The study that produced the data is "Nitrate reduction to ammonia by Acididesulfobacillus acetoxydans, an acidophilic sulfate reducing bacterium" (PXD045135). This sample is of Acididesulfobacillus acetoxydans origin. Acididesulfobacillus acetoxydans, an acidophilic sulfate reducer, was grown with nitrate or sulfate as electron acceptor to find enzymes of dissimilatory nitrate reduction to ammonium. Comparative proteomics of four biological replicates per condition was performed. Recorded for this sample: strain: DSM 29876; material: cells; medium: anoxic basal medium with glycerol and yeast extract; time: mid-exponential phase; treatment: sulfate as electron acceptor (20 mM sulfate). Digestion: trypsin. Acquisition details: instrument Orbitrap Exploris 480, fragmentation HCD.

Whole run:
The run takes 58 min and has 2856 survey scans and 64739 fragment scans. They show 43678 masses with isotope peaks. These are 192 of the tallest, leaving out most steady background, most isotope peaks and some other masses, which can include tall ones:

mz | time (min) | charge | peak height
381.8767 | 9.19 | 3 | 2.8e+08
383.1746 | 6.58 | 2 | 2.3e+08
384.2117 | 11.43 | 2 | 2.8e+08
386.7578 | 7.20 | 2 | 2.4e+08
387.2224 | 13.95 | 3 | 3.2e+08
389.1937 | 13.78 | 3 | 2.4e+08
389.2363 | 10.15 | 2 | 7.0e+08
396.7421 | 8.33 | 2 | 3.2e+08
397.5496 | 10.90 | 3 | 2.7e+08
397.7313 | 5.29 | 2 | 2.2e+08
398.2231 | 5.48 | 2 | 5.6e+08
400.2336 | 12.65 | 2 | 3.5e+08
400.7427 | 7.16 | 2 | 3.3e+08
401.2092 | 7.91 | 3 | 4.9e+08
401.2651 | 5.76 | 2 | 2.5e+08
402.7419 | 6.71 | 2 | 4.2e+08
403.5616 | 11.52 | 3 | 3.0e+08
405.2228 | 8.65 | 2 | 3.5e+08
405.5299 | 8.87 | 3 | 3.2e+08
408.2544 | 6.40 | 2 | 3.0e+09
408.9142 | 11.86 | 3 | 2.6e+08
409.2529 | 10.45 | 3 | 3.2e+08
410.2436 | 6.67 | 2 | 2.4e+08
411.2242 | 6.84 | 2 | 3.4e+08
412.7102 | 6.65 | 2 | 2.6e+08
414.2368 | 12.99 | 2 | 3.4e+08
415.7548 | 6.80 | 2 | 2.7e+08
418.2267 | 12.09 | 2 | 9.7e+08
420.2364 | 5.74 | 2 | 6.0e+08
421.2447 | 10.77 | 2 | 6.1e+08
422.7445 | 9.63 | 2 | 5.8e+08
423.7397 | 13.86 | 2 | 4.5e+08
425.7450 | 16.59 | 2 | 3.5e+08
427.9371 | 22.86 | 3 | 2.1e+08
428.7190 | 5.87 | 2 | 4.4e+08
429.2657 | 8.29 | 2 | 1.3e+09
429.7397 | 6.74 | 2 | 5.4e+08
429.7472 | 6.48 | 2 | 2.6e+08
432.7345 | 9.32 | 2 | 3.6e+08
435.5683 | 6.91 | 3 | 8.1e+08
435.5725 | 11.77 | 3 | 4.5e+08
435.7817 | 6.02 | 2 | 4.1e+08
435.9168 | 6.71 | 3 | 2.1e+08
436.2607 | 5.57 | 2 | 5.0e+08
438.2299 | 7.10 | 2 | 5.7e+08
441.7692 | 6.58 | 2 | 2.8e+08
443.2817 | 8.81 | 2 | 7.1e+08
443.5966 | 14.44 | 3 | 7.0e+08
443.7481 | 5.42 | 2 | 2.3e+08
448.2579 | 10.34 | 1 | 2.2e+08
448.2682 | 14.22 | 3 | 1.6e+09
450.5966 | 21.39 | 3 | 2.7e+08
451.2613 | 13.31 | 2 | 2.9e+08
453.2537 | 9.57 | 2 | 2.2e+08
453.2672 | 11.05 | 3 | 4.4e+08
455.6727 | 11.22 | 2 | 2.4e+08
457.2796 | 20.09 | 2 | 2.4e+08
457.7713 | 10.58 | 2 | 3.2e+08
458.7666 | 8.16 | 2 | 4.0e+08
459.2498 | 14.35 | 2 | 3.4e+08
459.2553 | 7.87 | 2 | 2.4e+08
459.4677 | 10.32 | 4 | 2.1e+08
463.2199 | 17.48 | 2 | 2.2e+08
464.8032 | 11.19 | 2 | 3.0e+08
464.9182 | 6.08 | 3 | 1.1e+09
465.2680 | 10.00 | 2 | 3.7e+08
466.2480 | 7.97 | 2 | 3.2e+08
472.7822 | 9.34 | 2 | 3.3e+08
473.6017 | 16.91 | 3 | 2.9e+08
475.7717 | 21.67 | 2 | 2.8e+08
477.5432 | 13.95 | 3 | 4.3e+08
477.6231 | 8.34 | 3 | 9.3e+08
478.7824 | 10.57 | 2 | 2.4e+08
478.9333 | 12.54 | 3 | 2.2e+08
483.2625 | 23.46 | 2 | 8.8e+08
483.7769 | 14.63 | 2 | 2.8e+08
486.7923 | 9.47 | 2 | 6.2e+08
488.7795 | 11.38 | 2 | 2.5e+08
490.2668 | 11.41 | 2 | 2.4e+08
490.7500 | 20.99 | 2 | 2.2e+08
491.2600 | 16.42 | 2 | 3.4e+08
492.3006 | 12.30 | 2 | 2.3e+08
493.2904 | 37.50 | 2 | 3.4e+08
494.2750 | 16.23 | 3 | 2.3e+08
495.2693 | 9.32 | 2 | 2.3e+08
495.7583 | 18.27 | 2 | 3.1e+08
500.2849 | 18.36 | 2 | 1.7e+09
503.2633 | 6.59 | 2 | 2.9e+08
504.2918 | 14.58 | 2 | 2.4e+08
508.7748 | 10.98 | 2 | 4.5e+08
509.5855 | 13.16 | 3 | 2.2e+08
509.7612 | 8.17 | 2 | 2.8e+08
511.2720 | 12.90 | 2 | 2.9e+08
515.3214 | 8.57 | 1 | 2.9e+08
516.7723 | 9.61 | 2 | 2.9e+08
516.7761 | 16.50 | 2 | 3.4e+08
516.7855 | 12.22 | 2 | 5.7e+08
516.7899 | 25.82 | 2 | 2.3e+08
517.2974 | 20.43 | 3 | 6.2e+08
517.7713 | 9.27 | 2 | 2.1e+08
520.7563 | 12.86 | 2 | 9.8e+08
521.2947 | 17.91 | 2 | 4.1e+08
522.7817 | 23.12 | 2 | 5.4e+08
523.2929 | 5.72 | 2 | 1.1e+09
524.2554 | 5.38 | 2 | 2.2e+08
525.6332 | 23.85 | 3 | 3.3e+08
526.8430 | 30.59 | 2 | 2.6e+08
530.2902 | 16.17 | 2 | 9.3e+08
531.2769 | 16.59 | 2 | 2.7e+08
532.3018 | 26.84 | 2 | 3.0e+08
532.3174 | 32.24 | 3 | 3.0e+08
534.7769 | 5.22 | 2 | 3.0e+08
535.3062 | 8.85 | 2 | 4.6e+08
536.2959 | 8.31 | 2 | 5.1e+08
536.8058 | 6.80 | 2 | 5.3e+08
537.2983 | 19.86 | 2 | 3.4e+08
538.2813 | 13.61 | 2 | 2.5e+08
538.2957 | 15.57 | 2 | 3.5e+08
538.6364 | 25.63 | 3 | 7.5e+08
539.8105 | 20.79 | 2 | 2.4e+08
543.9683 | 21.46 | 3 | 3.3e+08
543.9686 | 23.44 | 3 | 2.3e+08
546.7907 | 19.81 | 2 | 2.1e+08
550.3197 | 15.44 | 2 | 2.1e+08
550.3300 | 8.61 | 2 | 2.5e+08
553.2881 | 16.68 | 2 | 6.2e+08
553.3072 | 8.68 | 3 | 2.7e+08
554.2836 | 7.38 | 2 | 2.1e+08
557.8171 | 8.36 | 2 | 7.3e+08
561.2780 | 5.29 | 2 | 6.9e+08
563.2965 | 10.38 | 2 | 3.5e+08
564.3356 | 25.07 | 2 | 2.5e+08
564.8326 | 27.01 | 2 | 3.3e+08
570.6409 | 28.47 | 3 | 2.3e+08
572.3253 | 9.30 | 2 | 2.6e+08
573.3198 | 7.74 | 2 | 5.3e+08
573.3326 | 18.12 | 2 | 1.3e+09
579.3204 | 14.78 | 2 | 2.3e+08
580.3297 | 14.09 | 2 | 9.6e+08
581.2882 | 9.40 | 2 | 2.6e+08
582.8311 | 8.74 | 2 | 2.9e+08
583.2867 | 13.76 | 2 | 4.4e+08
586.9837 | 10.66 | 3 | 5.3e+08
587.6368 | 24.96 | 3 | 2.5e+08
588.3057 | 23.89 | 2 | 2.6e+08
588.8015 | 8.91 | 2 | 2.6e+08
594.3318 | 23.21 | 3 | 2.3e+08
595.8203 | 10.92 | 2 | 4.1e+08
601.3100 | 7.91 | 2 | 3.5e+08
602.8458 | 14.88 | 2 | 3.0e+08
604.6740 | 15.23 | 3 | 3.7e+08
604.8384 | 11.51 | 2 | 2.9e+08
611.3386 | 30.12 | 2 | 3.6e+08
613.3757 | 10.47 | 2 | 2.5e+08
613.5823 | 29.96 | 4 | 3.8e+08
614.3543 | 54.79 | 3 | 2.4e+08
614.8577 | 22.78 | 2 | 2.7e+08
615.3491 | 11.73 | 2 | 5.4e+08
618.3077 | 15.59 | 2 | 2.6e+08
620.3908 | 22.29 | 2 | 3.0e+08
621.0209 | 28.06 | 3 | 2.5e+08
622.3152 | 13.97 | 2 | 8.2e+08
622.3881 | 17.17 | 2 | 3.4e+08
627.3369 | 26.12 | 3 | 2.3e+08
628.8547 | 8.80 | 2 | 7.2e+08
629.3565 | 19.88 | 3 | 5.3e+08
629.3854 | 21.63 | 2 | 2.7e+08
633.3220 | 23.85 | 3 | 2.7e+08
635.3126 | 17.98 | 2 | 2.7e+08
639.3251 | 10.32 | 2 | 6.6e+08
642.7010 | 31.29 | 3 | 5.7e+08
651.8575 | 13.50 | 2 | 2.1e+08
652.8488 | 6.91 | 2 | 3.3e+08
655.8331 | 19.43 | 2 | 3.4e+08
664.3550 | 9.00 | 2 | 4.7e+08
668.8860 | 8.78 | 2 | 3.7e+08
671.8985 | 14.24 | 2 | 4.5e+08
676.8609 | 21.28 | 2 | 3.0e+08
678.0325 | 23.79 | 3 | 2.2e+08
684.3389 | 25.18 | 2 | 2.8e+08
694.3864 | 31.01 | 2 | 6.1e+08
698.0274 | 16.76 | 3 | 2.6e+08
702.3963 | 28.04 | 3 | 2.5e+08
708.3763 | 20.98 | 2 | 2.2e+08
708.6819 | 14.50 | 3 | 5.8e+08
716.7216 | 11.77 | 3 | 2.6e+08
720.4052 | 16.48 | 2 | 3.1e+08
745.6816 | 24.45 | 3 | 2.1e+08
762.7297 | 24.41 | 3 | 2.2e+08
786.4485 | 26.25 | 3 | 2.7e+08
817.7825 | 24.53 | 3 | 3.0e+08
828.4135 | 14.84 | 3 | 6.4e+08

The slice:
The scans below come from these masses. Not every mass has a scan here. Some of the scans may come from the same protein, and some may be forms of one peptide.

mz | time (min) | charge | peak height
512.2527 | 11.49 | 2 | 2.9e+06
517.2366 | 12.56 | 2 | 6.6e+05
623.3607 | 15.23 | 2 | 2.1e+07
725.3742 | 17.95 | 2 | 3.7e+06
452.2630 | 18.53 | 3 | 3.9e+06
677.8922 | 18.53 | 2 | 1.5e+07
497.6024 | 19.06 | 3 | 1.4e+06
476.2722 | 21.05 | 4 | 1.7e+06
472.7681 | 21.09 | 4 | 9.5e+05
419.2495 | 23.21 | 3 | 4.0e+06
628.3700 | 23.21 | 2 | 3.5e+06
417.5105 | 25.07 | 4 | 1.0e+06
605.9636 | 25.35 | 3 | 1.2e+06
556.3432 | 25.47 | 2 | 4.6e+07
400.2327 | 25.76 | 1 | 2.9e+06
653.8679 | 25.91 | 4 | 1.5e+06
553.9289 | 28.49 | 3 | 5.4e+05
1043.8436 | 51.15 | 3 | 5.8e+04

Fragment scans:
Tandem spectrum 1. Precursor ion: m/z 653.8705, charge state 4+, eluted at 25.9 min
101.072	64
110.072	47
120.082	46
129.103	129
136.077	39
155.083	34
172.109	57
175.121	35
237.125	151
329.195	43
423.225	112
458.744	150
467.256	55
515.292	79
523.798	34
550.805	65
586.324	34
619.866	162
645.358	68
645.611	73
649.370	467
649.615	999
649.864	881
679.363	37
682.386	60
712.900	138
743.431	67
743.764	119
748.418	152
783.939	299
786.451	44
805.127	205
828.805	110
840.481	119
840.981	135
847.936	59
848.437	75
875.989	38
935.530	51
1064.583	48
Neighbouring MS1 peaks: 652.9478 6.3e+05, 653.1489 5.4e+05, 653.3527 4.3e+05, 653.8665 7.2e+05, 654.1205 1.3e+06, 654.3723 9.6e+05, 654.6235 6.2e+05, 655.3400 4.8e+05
Matches:
1. QAGQALRHALAAGEPTLLREPLSGR	high
Annotated peaks: 649.615 precursor-NH3⁴⁺ | 649.864 precursor-NH3⁴⁺ M+1 | 649.370 precursor-H2O⁴⁺ | 783.939 y15²⁺ | 805.127 y23³⁺ | 619.866 y11²⁺ | 748.418 y14²⁺ | 458.744 b9-NH3²⁺ | 712.900 y13²⁺ | 840.981 y16²⁺ M+1 | 840.481 y16²⁺ | 743.764 y21³⁺ M+1 | 423.225 b8-NH3²⁺ | 828.805 y24³⁺ | 515.292 b10-NH3²⁺ | 743.431 y21³⁺ | 550.805 b11-NH3²⁺ | 101.072 a1 | 172.109 a2 | 467.256 b9²⁺ | 935.530 y18-H2O²⁺ | 110.072 Imm-H | 875.989 y17²⁺ | 679.363 b14-NH3²⁺ | 175.121 y1 | 586.324 b12-NH3²⁺ | 523.798 b10²⁺

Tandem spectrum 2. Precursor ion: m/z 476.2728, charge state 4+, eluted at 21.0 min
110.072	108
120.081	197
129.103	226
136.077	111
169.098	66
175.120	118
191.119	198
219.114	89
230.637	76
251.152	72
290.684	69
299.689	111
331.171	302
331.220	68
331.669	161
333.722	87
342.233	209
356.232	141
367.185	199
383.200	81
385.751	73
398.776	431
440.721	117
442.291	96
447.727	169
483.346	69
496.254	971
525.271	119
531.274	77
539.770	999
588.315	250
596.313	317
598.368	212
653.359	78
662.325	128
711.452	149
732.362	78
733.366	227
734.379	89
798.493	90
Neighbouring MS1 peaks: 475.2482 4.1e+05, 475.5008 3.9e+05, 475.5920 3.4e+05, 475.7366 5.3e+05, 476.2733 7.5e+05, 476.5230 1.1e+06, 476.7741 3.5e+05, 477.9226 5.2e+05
Matches:
1. VRVKDLLSPAYAEERR	very high
Annotated peaks: 539.770 y9²⁺ | 496.254 y8²⁺ | 596.313 y10²⁺ | 331.171 y8³⁺ | 598.368 b5 | 120.081 b2-NH3²⁺ | 447.727 y7²⁺ | 711.452 b6 | 356.232 b6²⁺ | 175.120 y1 | 136.077 Imm-Y | 299.689 b5²⁺ | 230.637 y3²⁺ | 290.684 b5-H2O²⁺ | 483.346 b4 | 331.220 y2 | 169.098 internal-PA

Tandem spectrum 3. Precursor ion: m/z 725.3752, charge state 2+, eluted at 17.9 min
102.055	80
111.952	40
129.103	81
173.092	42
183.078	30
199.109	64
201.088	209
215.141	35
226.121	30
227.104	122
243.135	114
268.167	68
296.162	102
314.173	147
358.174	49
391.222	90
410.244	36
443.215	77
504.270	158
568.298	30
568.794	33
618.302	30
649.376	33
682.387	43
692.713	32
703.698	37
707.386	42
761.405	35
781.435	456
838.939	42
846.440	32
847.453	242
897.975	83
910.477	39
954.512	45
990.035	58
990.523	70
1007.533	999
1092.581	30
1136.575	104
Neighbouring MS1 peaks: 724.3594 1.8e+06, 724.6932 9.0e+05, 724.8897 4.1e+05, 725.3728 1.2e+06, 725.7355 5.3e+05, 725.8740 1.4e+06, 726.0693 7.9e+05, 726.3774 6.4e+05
Matches:
1. EALEPEPGRLPQGG	high
Annotated peaks: 1007.533 y10 | 781.435 y8 | 201.088 b2 | 504.270 y10²⁺ | 314.173 b3 | 227.104 internal-EP | 243.135 internal-LE | 1136.575 y11 | 296.162 b3-H2O | 391.222 y8²⁺ | 102.055 a1 | 443.215 b4 | 199.109 internal-EP-CO | 358.174 y4 | 173.092 a2 | 910.477 y9 | 215.141 internal-LE-CO | 568.794 y11²⁺ | 1092.581 b10 | 183.078 b2-H2O | 226.121 internal-PQ

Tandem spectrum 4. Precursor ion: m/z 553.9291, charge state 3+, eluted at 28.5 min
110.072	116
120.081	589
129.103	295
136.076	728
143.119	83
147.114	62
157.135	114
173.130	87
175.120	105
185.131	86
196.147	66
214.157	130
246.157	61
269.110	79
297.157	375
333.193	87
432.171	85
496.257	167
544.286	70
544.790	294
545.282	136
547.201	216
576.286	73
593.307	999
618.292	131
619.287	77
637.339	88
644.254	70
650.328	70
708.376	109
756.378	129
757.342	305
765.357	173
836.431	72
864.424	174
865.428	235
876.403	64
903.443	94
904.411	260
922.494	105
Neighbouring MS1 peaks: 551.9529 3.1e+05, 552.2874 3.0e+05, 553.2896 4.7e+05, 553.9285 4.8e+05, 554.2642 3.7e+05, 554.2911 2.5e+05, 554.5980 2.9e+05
Matches:
1. MHYDPLFYPYASR	very high
Annotated peaks: 593.307 y5 | 136.076 Imm-Y | 120.081 Imm-F | 297.157 y5²⁺ | 757.342 b6 | 904.411 b7 | 547.201 b4 | 496.257 y4 | 756.378 y6 | 110.072 Imm-H | 175.120 y1 | 903.443 y7 | 333.193 y3 | 432.171 b3 | 269.110 b2 | 576.286 y5-NH3 | 644.254 b5

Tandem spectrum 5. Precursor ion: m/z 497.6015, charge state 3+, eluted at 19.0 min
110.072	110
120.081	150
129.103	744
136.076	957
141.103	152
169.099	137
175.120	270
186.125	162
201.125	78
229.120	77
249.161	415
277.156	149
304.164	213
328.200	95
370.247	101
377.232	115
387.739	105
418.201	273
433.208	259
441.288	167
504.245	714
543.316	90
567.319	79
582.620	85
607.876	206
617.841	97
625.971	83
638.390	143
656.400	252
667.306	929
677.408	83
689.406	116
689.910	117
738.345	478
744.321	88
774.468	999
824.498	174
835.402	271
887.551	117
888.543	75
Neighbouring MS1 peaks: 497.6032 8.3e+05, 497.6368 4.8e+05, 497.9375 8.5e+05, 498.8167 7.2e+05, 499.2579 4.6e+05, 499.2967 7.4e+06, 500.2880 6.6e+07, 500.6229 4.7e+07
Matches:
1. VKDLLSPAYAEER	very high
Annotated peaks: 136.076 Imm-Y | 667.306 y5 | 504.245 y4 | 738.345 y6 | 418.201 y7²⁺ | 835.402 y7 | 175.120 y1 | 433.208 y3 | 656.400 b6 | 304.164 y2 | 824.498 b8 | 141.103 internal-PA-CO | 638.390 b6-H2O | 169.099 internal-PA | 377.232 b7²⁺ | 201.125 internal-LS | 229.120 internal-DL

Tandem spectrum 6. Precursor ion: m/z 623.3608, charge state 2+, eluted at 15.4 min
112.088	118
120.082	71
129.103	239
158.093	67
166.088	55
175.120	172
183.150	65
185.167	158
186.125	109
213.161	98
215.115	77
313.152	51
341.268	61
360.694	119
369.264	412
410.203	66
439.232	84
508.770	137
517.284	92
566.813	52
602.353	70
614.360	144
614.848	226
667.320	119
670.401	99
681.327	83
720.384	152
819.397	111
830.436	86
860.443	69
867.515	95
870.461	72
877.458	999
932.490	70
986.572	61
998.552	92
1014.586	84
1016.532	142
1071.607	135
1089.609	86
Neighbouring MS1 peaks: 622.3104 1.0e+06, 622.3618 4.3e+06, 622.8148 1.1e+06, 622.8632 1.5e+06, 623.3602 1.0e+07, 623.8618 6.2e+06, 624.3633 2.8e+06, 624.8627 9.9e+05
Matches:
1. IVRPLGSGSFGR	very high
Annotated peaks: 877.458 y9 | 369.264 b3 | 614.848 precursor-NH3²⁺ | 175.120 y1 | 185.167 a2 | 614.360 precursor-H2O²⁺ | 1016.532 y10-NH3 | 508.770 y10-NH3²⁺ | 1071.607 b11 | 667.320 y7 | 112.088 Imm-R-NH3 | 213.161 b2 | 867.515 b9 | 517.284 y10²⁺ | 1014.586 b10 | 439.232 y9²⁺ | 215.115 y2-NH3 | 120.082 Imm-F | 860.443 y9-NH3 | 158.093 y1-NH3 | 341.268 a3 | 566.813 y11²⁺

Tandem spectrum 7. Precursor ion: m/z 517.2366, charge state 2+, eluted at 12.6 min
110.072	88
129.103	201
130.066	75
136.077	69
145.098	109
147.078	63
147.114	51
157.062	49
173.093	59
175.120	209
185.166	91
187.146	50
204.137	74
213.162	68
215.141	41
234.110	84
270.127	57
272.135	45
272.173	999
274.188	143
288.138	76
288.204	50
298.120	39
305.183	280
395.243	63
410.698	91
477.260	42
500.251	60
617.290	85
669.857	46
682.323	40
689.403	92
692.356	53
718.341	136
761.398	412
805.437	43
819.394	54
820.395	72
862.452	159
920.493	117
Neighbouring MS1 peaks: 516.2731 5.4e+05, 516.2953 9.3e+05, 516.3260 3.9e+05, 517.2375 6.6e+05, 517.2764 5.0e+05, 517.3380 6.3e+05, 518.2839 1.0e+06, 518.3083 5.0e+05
Matches:
1. EWTTEDPR	very high
Annotated peaks: 272.173 y2 | 175.120 y1 | 718.341 y6 | 617.290 y5 | 288.138 a2 | 298.120 b2-H2O

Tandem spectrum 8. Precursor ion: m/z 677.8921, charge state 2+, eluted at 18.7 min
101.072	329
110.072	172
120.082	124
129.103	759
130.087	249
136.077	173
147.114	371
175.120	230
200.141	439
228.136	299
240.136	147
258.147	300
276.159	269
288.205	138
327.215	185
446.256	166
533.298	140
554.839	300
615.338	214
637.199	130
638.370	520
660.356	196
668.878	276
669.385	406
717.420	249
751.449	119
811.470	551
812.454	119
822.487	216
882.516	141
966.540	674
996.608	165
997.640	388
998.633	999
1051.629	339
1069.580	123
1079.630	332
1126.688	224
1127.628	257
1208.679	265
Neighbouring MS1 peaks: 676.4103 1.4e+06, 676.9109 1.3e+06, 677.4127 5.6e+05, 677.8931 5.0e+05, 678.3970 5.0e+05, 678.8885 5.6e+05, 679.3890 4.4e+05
Matches:
1. RAVPVDLASGIEK	very high
Annotated peaks: 129.103 y1-H2O | 966.540 b10 | 638.370 b6 | 669.385 precursor-NH3²⁺ | 147.114 y1 | 1051.629 a11 | 1079.630 b11 | 258.147 y2-H2O | 668.878 precursor-H2O²⁺ | 276.159 y2 | 1208.679 b12 | 1127.628 y11 | 130.087 y1-NH3 | 717.420 y7 | 822.487 b8 | 327.215 b3 | 446.256 y4 | 533.298 y5 | 751.449 b7

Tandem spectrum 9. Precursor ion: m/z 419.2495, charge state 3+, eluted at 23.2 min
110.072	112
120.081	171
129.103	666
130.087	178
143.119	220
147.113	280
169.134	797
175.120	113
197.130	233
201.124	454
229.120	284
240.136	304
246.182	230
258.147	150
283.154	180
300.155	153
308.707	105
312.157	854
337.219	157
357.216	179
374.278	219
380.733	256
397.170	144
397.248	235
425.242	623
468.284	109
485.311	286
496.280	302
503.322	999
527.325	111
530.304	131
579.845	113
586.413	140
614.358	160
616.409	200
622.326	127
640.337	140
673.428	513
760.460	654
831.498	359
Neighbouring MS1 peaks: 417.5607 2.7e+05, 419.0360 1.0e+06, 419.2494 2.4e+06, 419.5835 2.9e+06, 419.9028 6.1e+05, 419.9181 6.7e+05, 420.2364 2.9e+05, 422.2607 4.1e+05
Matches:
1. PVDLASGIEKVK	very high
Annotated peaks: 503.322 y4 | 312.157 b3 | 169.134 a2 | 129.103 y1-H2O | 760.460 y7 | 425.242 b4 | 673.428 y6 | 201.124 internal-DL-CO | 831.498 y8 | 240.136 internal-EK-H2O | 496.280 b5 | 485.311 y4-H2O | 229.120 internal-DL | 147.113 y1 | 380.733 y7²⁺ | 397.248 a4 | 197.130 b2 | 246.182 y2 | 374.278 y3 | 616.409 y5 | 357.216 internal-EKV | 130.087 y1-NH3 | 337.219 y6²⁺ | 300.155 internal-DLA | 258.147 internal-EK | 640.337 b7 | 530.304 y10²⁺ | 622.326 b7-H2O | 579.845 y11²⁺ | 468.284 a5 | 308.707 y5²⁺

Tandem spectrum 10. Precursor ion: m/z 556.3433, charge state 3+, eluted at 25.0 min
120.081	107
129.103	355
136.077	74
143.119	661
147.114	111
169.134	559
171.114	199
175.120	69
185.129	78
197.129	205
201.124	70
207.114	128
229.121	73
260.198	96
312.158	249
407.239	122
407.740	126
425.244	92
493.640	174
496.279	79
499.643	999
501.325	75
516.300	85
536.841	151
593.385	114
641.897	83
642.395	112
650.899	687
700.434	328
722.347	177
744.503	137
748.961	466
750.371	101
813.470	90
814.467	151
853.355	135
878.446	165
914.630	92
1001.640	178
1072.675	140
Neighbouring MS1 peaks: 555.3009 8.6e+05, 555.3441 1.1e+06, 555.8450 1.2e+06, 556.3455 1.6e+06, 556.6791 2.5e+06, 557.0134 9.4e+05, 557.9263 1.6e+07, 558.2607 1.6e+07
Matches:
1. AVPVDLASGIEKVKLK	very high
Annotated peaks: 499.643 y14³⁺ | 650.899 y12²⁺ | 143.119 a2 | 169.134 internal-VP-CO | 748.961 y14²⁺ | 129.103 y1-H2O | 700.434 y13²⁺ | 312.158 internal-PVD | 197.129 internal-VP | 171.114 b2 | 1001.640 y9 | 536.841 y10²⁺ | 1072.675 y10 | 744.503 y6 | 593.385 y11²⁺ | 642.395 y12-H2O²⁺ M+1 | 147.114 y1 | 260.198 y2 | 425.244 internal-PVDL | 641.897 y12-H2O²⁺ | 496.279 internal-PVDLA | 185.129 internal-LA | 501.325 y9²⁺ | 229.121 internal-DL | 201.124 internal-DL-CO

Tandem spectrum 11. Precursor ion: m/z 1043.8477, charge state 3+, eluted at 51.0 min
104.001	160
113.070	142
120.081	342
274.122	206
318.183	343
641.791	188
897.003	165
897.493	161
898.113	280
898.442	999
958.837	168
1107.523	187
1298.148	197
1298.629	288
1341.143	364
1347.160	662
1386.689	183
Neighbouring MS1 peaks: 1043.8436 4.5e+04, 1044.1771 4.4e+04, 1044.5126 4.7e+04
Matches: unidentified

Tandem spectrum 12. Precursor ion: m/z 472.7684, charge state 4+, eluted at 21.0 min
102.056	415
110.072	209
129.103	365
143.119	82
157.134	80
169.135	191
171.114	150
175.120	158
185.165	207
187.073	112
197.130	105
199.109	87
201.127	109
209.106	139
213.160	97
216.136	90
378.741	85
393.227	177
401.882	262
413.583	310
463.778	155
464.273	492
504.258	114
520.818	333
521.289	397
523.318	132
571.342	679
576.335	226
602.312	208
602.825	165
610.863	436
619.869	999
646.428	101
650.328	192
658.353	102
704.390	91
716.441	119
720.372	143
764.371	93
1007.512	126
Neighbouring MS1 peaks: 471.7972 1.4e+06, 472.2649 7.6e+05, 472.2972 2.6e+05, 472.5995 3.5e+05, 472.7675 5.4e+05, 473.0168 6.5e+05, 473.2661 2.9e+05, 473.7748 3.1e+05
Matches:
1. HALAAGEPTLLREPLSGR	very high
Annotated peaks: 619.869 y11²⁺ | 571.342 y10²⁺ | 464.273 y8²⁺ | 610.863 y11-H2O²⁺ | 102.056 Imm-E | 521.289 b6 | 520.818 y9²⁺ | 413.583 y11³⁺ | 110.072 Imm-H | 650.328 b7 | 393.227 b4 | 175.120 y1 | 171.114 internal-PT-CO | 209.106 b2 | 187.073 internal-GE | 201.127 internal-LS | 658.353 y6 | 704.390 y13-NH3²⁺ | 199.109 internal-PT

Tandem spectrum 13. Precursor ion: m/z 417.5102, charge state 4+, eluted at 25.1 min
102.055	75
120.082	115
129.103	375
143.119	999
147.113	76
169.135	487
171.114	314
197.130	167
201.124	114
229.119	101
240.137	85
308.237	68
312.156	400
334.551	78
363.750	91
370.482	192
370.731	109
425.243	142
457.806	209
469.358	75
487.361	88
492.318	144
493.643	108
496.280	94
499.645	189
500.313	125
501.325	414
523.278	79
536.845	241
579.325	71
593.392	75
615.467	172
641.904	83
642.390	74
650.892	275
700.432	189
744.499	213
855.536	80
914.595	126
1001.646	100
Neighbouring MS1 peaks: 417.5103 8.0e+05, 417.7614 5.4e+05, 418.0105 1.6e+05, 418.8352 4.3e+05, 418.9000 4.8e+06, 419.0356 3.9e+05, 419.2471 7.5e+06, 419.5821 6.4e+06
Same neutral mass as scan 10, in a different charge state and at about the same time. Shared peaks include scan 10's y6, y9, y9²⁺, y10²⁺, y11²⁺, y12²⁺, y13²⁺ and y14³⁺.
Matches:
1. AVPVDLASGIEKVKLK	very high
Annotated peaks: 143.119 a2 | 169.135 internal-VP-CO | 501.325 y9²⁺ | 312.156 internal-PVD | 129.103 y1-H2O | 171.114 b2 | 650.892 y12²⁺ | 536.845 y10²⁺ | 744.499 y6 | 457.806 y8²⁺ | 499.645 y14³⁺ | 700.432 y13²⁺ | 615.467 y5 | 197.130 internal-VP | 492.318 y9-H2O²⁺ | 425.243 internal-PVDL | 914.595 y8 | 201.124 internal-DL-CO | 229.119 internal-DL | 1001.646 y9 | 496.280 internal-PVDLA | 363.750 y6-H2O²⁺ | 487.361 y4 | 641.904 y12-H2O²⁺ | 334.551 y9³⁺ | 147.113 y1 | 102.055 Imm-E | 593.392 y11²⁺ | 642.390 y12-NH3²⁺ | 308.237 y5²⁺

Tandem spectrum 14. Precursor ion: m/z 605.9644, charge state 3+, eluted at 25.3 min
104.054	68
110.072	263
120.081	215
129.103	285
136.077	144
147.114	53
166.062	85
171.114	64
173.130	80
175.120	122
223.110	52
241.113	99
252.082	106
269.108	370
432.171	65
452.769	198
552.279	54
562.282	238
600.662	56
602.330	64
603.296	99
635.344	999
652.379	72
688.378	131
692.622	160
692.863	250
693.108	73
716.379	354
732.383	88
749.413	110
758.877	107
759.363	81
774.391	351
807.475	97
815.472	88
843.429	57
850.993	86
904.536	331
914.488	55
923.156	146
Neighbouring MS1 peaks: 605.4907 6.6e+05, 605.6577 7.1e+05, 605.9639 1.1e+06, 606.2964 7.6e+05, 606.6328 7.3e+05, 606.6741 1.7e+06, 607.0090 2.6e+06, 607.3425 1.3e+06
Compared with scan 4, the neutral mass is about 156.11 Da heavier. The peaks in common include that scan's b2, b3 and y1. Moved by the same mass: scan 4's y5 to 749.413 (y6 here).
Matches:
1. MHYDPLFYPYASRR	high
Annotated peaks: 635.344 y10²⁺ | 269.108 b2 | 774.391 y12²⁺ | 110.072 Imm-H | 692.863 y11²⁺ | 562.282 y13³⁺ | 120.081 Imm-F | 136.077 Imm-Y | 175.120 y1 | 749.413 y6 | 241.113 a2 | 732.383 y6-NH3 | 104.054 Imm-M | 432.171 b3
Probable second peptide in the scan: M[Oxidation]RIEGIPTPYLDRLK, 3+, precursor 606.67. Ions: 147.114 y1 | 603.296 b5 | 716.379 b6 | 807.475 y6 | 904.536 y7

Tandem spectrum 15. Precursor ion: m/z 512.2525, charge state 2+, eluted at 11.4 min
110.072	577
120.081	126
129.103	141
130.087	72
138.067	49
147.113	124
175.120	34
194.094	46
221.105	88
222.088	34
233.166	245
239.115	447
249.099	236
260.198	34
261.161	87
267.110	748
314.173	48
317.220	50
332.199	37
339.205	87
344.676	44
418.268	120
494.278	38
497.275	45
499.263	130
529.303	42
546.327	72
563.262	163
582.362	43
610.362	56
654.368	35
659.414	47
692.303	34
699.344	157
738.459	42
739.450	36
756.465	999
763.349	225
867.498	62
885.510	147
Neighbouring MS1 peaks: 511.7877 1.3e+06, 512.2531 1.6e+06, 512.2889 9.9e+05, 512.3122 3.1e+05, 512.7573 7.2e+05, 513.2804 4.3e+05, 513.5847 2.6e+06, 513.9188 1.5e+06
Matches:
1. FIAEPGSM[Oxidation]R	very high
Annotated peaks: 233.166 a2 | 763.349 y7 | 563.262 y5 | 699.344 y7-CH4SO | 499.263 y5-CH4SO | 120.081 Imm-F | 261.161 b2 | 332.199 b3 | 175.120 y1 | 692.303 y6

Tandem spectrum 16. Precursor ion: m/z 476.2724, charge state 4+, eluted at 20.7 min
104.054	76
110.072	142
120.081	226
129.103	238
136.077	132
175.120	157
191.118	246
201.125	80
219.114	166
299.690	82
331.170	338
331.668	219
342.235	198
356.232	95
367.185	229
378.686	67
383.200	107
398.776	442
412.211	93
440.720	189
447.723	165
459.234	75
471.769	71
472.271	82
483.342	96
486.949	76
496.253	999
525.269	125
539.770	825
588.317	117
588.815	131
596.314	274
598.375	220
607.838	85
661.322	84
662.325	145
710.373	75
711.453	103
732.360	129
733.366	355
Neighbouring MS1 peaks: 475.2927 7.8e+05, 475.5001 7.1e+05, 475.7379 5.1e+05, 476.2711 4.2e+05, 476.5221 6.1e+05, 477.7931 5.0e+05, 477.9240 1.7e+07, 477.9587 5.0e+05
The same precursor as scan 2 and at about the same time. The peaks in common include that scan's b6, b6²⁺, y1, y7²⁺, y8²⁺, y8³⁺, y9²⁺ and y10²⁺.
Matches:
1. VRVKDLLSPAYAEERR	very high
Annotated peaks: 496.253 y8²⁺ | 539.770 y9²⁺ | 331.170 y8³⁺ | 596.314 y10²⁺ | 120.081 b2-NH3²⁺ | 598.375 b5 | 447.723 y7²⁺ | 175.120 y1 | 136.077 Imm-Y | 711.453 b6 | 483.342 b4 | 356.232 b6²⁺ | 412.211 y6²⁺ | 299.690 b5²⁺ | 201.125 internal-LS | 710.373 y12²⁺ | 471.769 precursor-H2O⁴⁺

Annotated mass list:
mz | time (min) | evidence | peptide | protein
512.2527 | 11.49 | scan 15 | FIAEPGSM[Oxidation]R | Acylase ACY 1 (A0A8S0XVS0)
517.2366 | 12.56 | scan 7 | EWTTEDPR | Glucokinase (A0A8S0WLI4)
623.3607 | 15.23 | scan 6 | IVRPLGSGSFGR | Acylase ACY 1 (A0A8S0XVS0)
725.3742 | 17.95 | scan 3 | EALEPEPGRLPQGG | Acylase ACY 1 (A0A8S0XVS0)
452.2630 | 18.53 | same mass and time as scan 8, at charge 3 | RAVPVDLASGIEK | 2Fe-2S ferredoxin-type iron-sulfur binding domain protein (A0A8S0XXD4)
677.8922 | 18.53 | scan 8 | RAVPVDLASGIEK | 2Fe-2S ferredoxin-type iron-sulfur binding domain protein (A0A8S0XXD4)
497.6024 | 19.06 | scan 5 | VKDLLSPAYAEER | Acylase ACY 1 (A0A8S0XVS0)
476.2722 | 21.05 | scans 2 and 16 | VRVKDLLSPAYAEERR | Acylase ACY 1 (A0A8S0XVS0)
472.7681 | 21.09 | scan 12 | HALAAGEPTLLREPLSGR | Glucokinase (A0A8S0WLI4)
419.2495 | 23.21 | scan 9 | PVDLASGIEKVK | 2Fe-2S ferredoxin-type iron-sulfur binding domain protein (A0A8S0XXD4)
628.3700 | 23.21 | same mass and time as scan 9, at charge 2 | PVDLASGIEKVK | 2Fe-2S ferredoxin-type iron-sulfur binding domain protein (A0A8S0XXD4)
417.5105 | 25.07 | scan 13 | AVPVDLASGIEKVKLK | 2Fe-2S ferredoxin-type iron-sulfur binding domain protein (A0A8S0XXD4)
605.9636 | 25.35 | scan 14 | MHYDPLFYPYASRR | Acylase ACY 1 (A0A8S0XVS0)
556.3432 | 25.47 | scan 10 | AVPVDLASGIEKVKLK | 2Fe-2S ferredoxin-type iron-sulfur binding domain protein (A0A8S0XXD4)
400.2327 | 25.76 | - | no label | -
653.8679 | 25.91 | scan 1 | QAGQALRHALAAGEPTLLREPLSGR | Glucokinase (A0A8S0WLI4)
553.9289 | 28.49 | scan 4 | MHYDPLFYPYASR | Acylase ACY 1 (A0A8S0XVS0)
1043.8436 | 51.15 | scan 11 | no label | -

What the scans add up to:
- Scans 1, 7 and 12: 3 peptides of Glucokinase (DEACI_0420, A0A8S0WLI4). These scans cover residues 58-65 and 198-222 of its 327 residues.
- Scans 2, 3, 4, 5, 6, 14, 15 and 16: 7 peptides of Acylase ACY 1 (DEACI_1130, A0A8S0XVS0). These scans cover residues 1-14, 311-335, 341-354 and 497-508 of its 535 residues.
- Scans 8, 9, 10 and 13: 3 peptides of 2Fe-2S ferredoxin-type iron-sulfur binding domain protein (DEACI_0771, A0A8S0XXD4). These scans cover residues 106-122 of its 611 residues.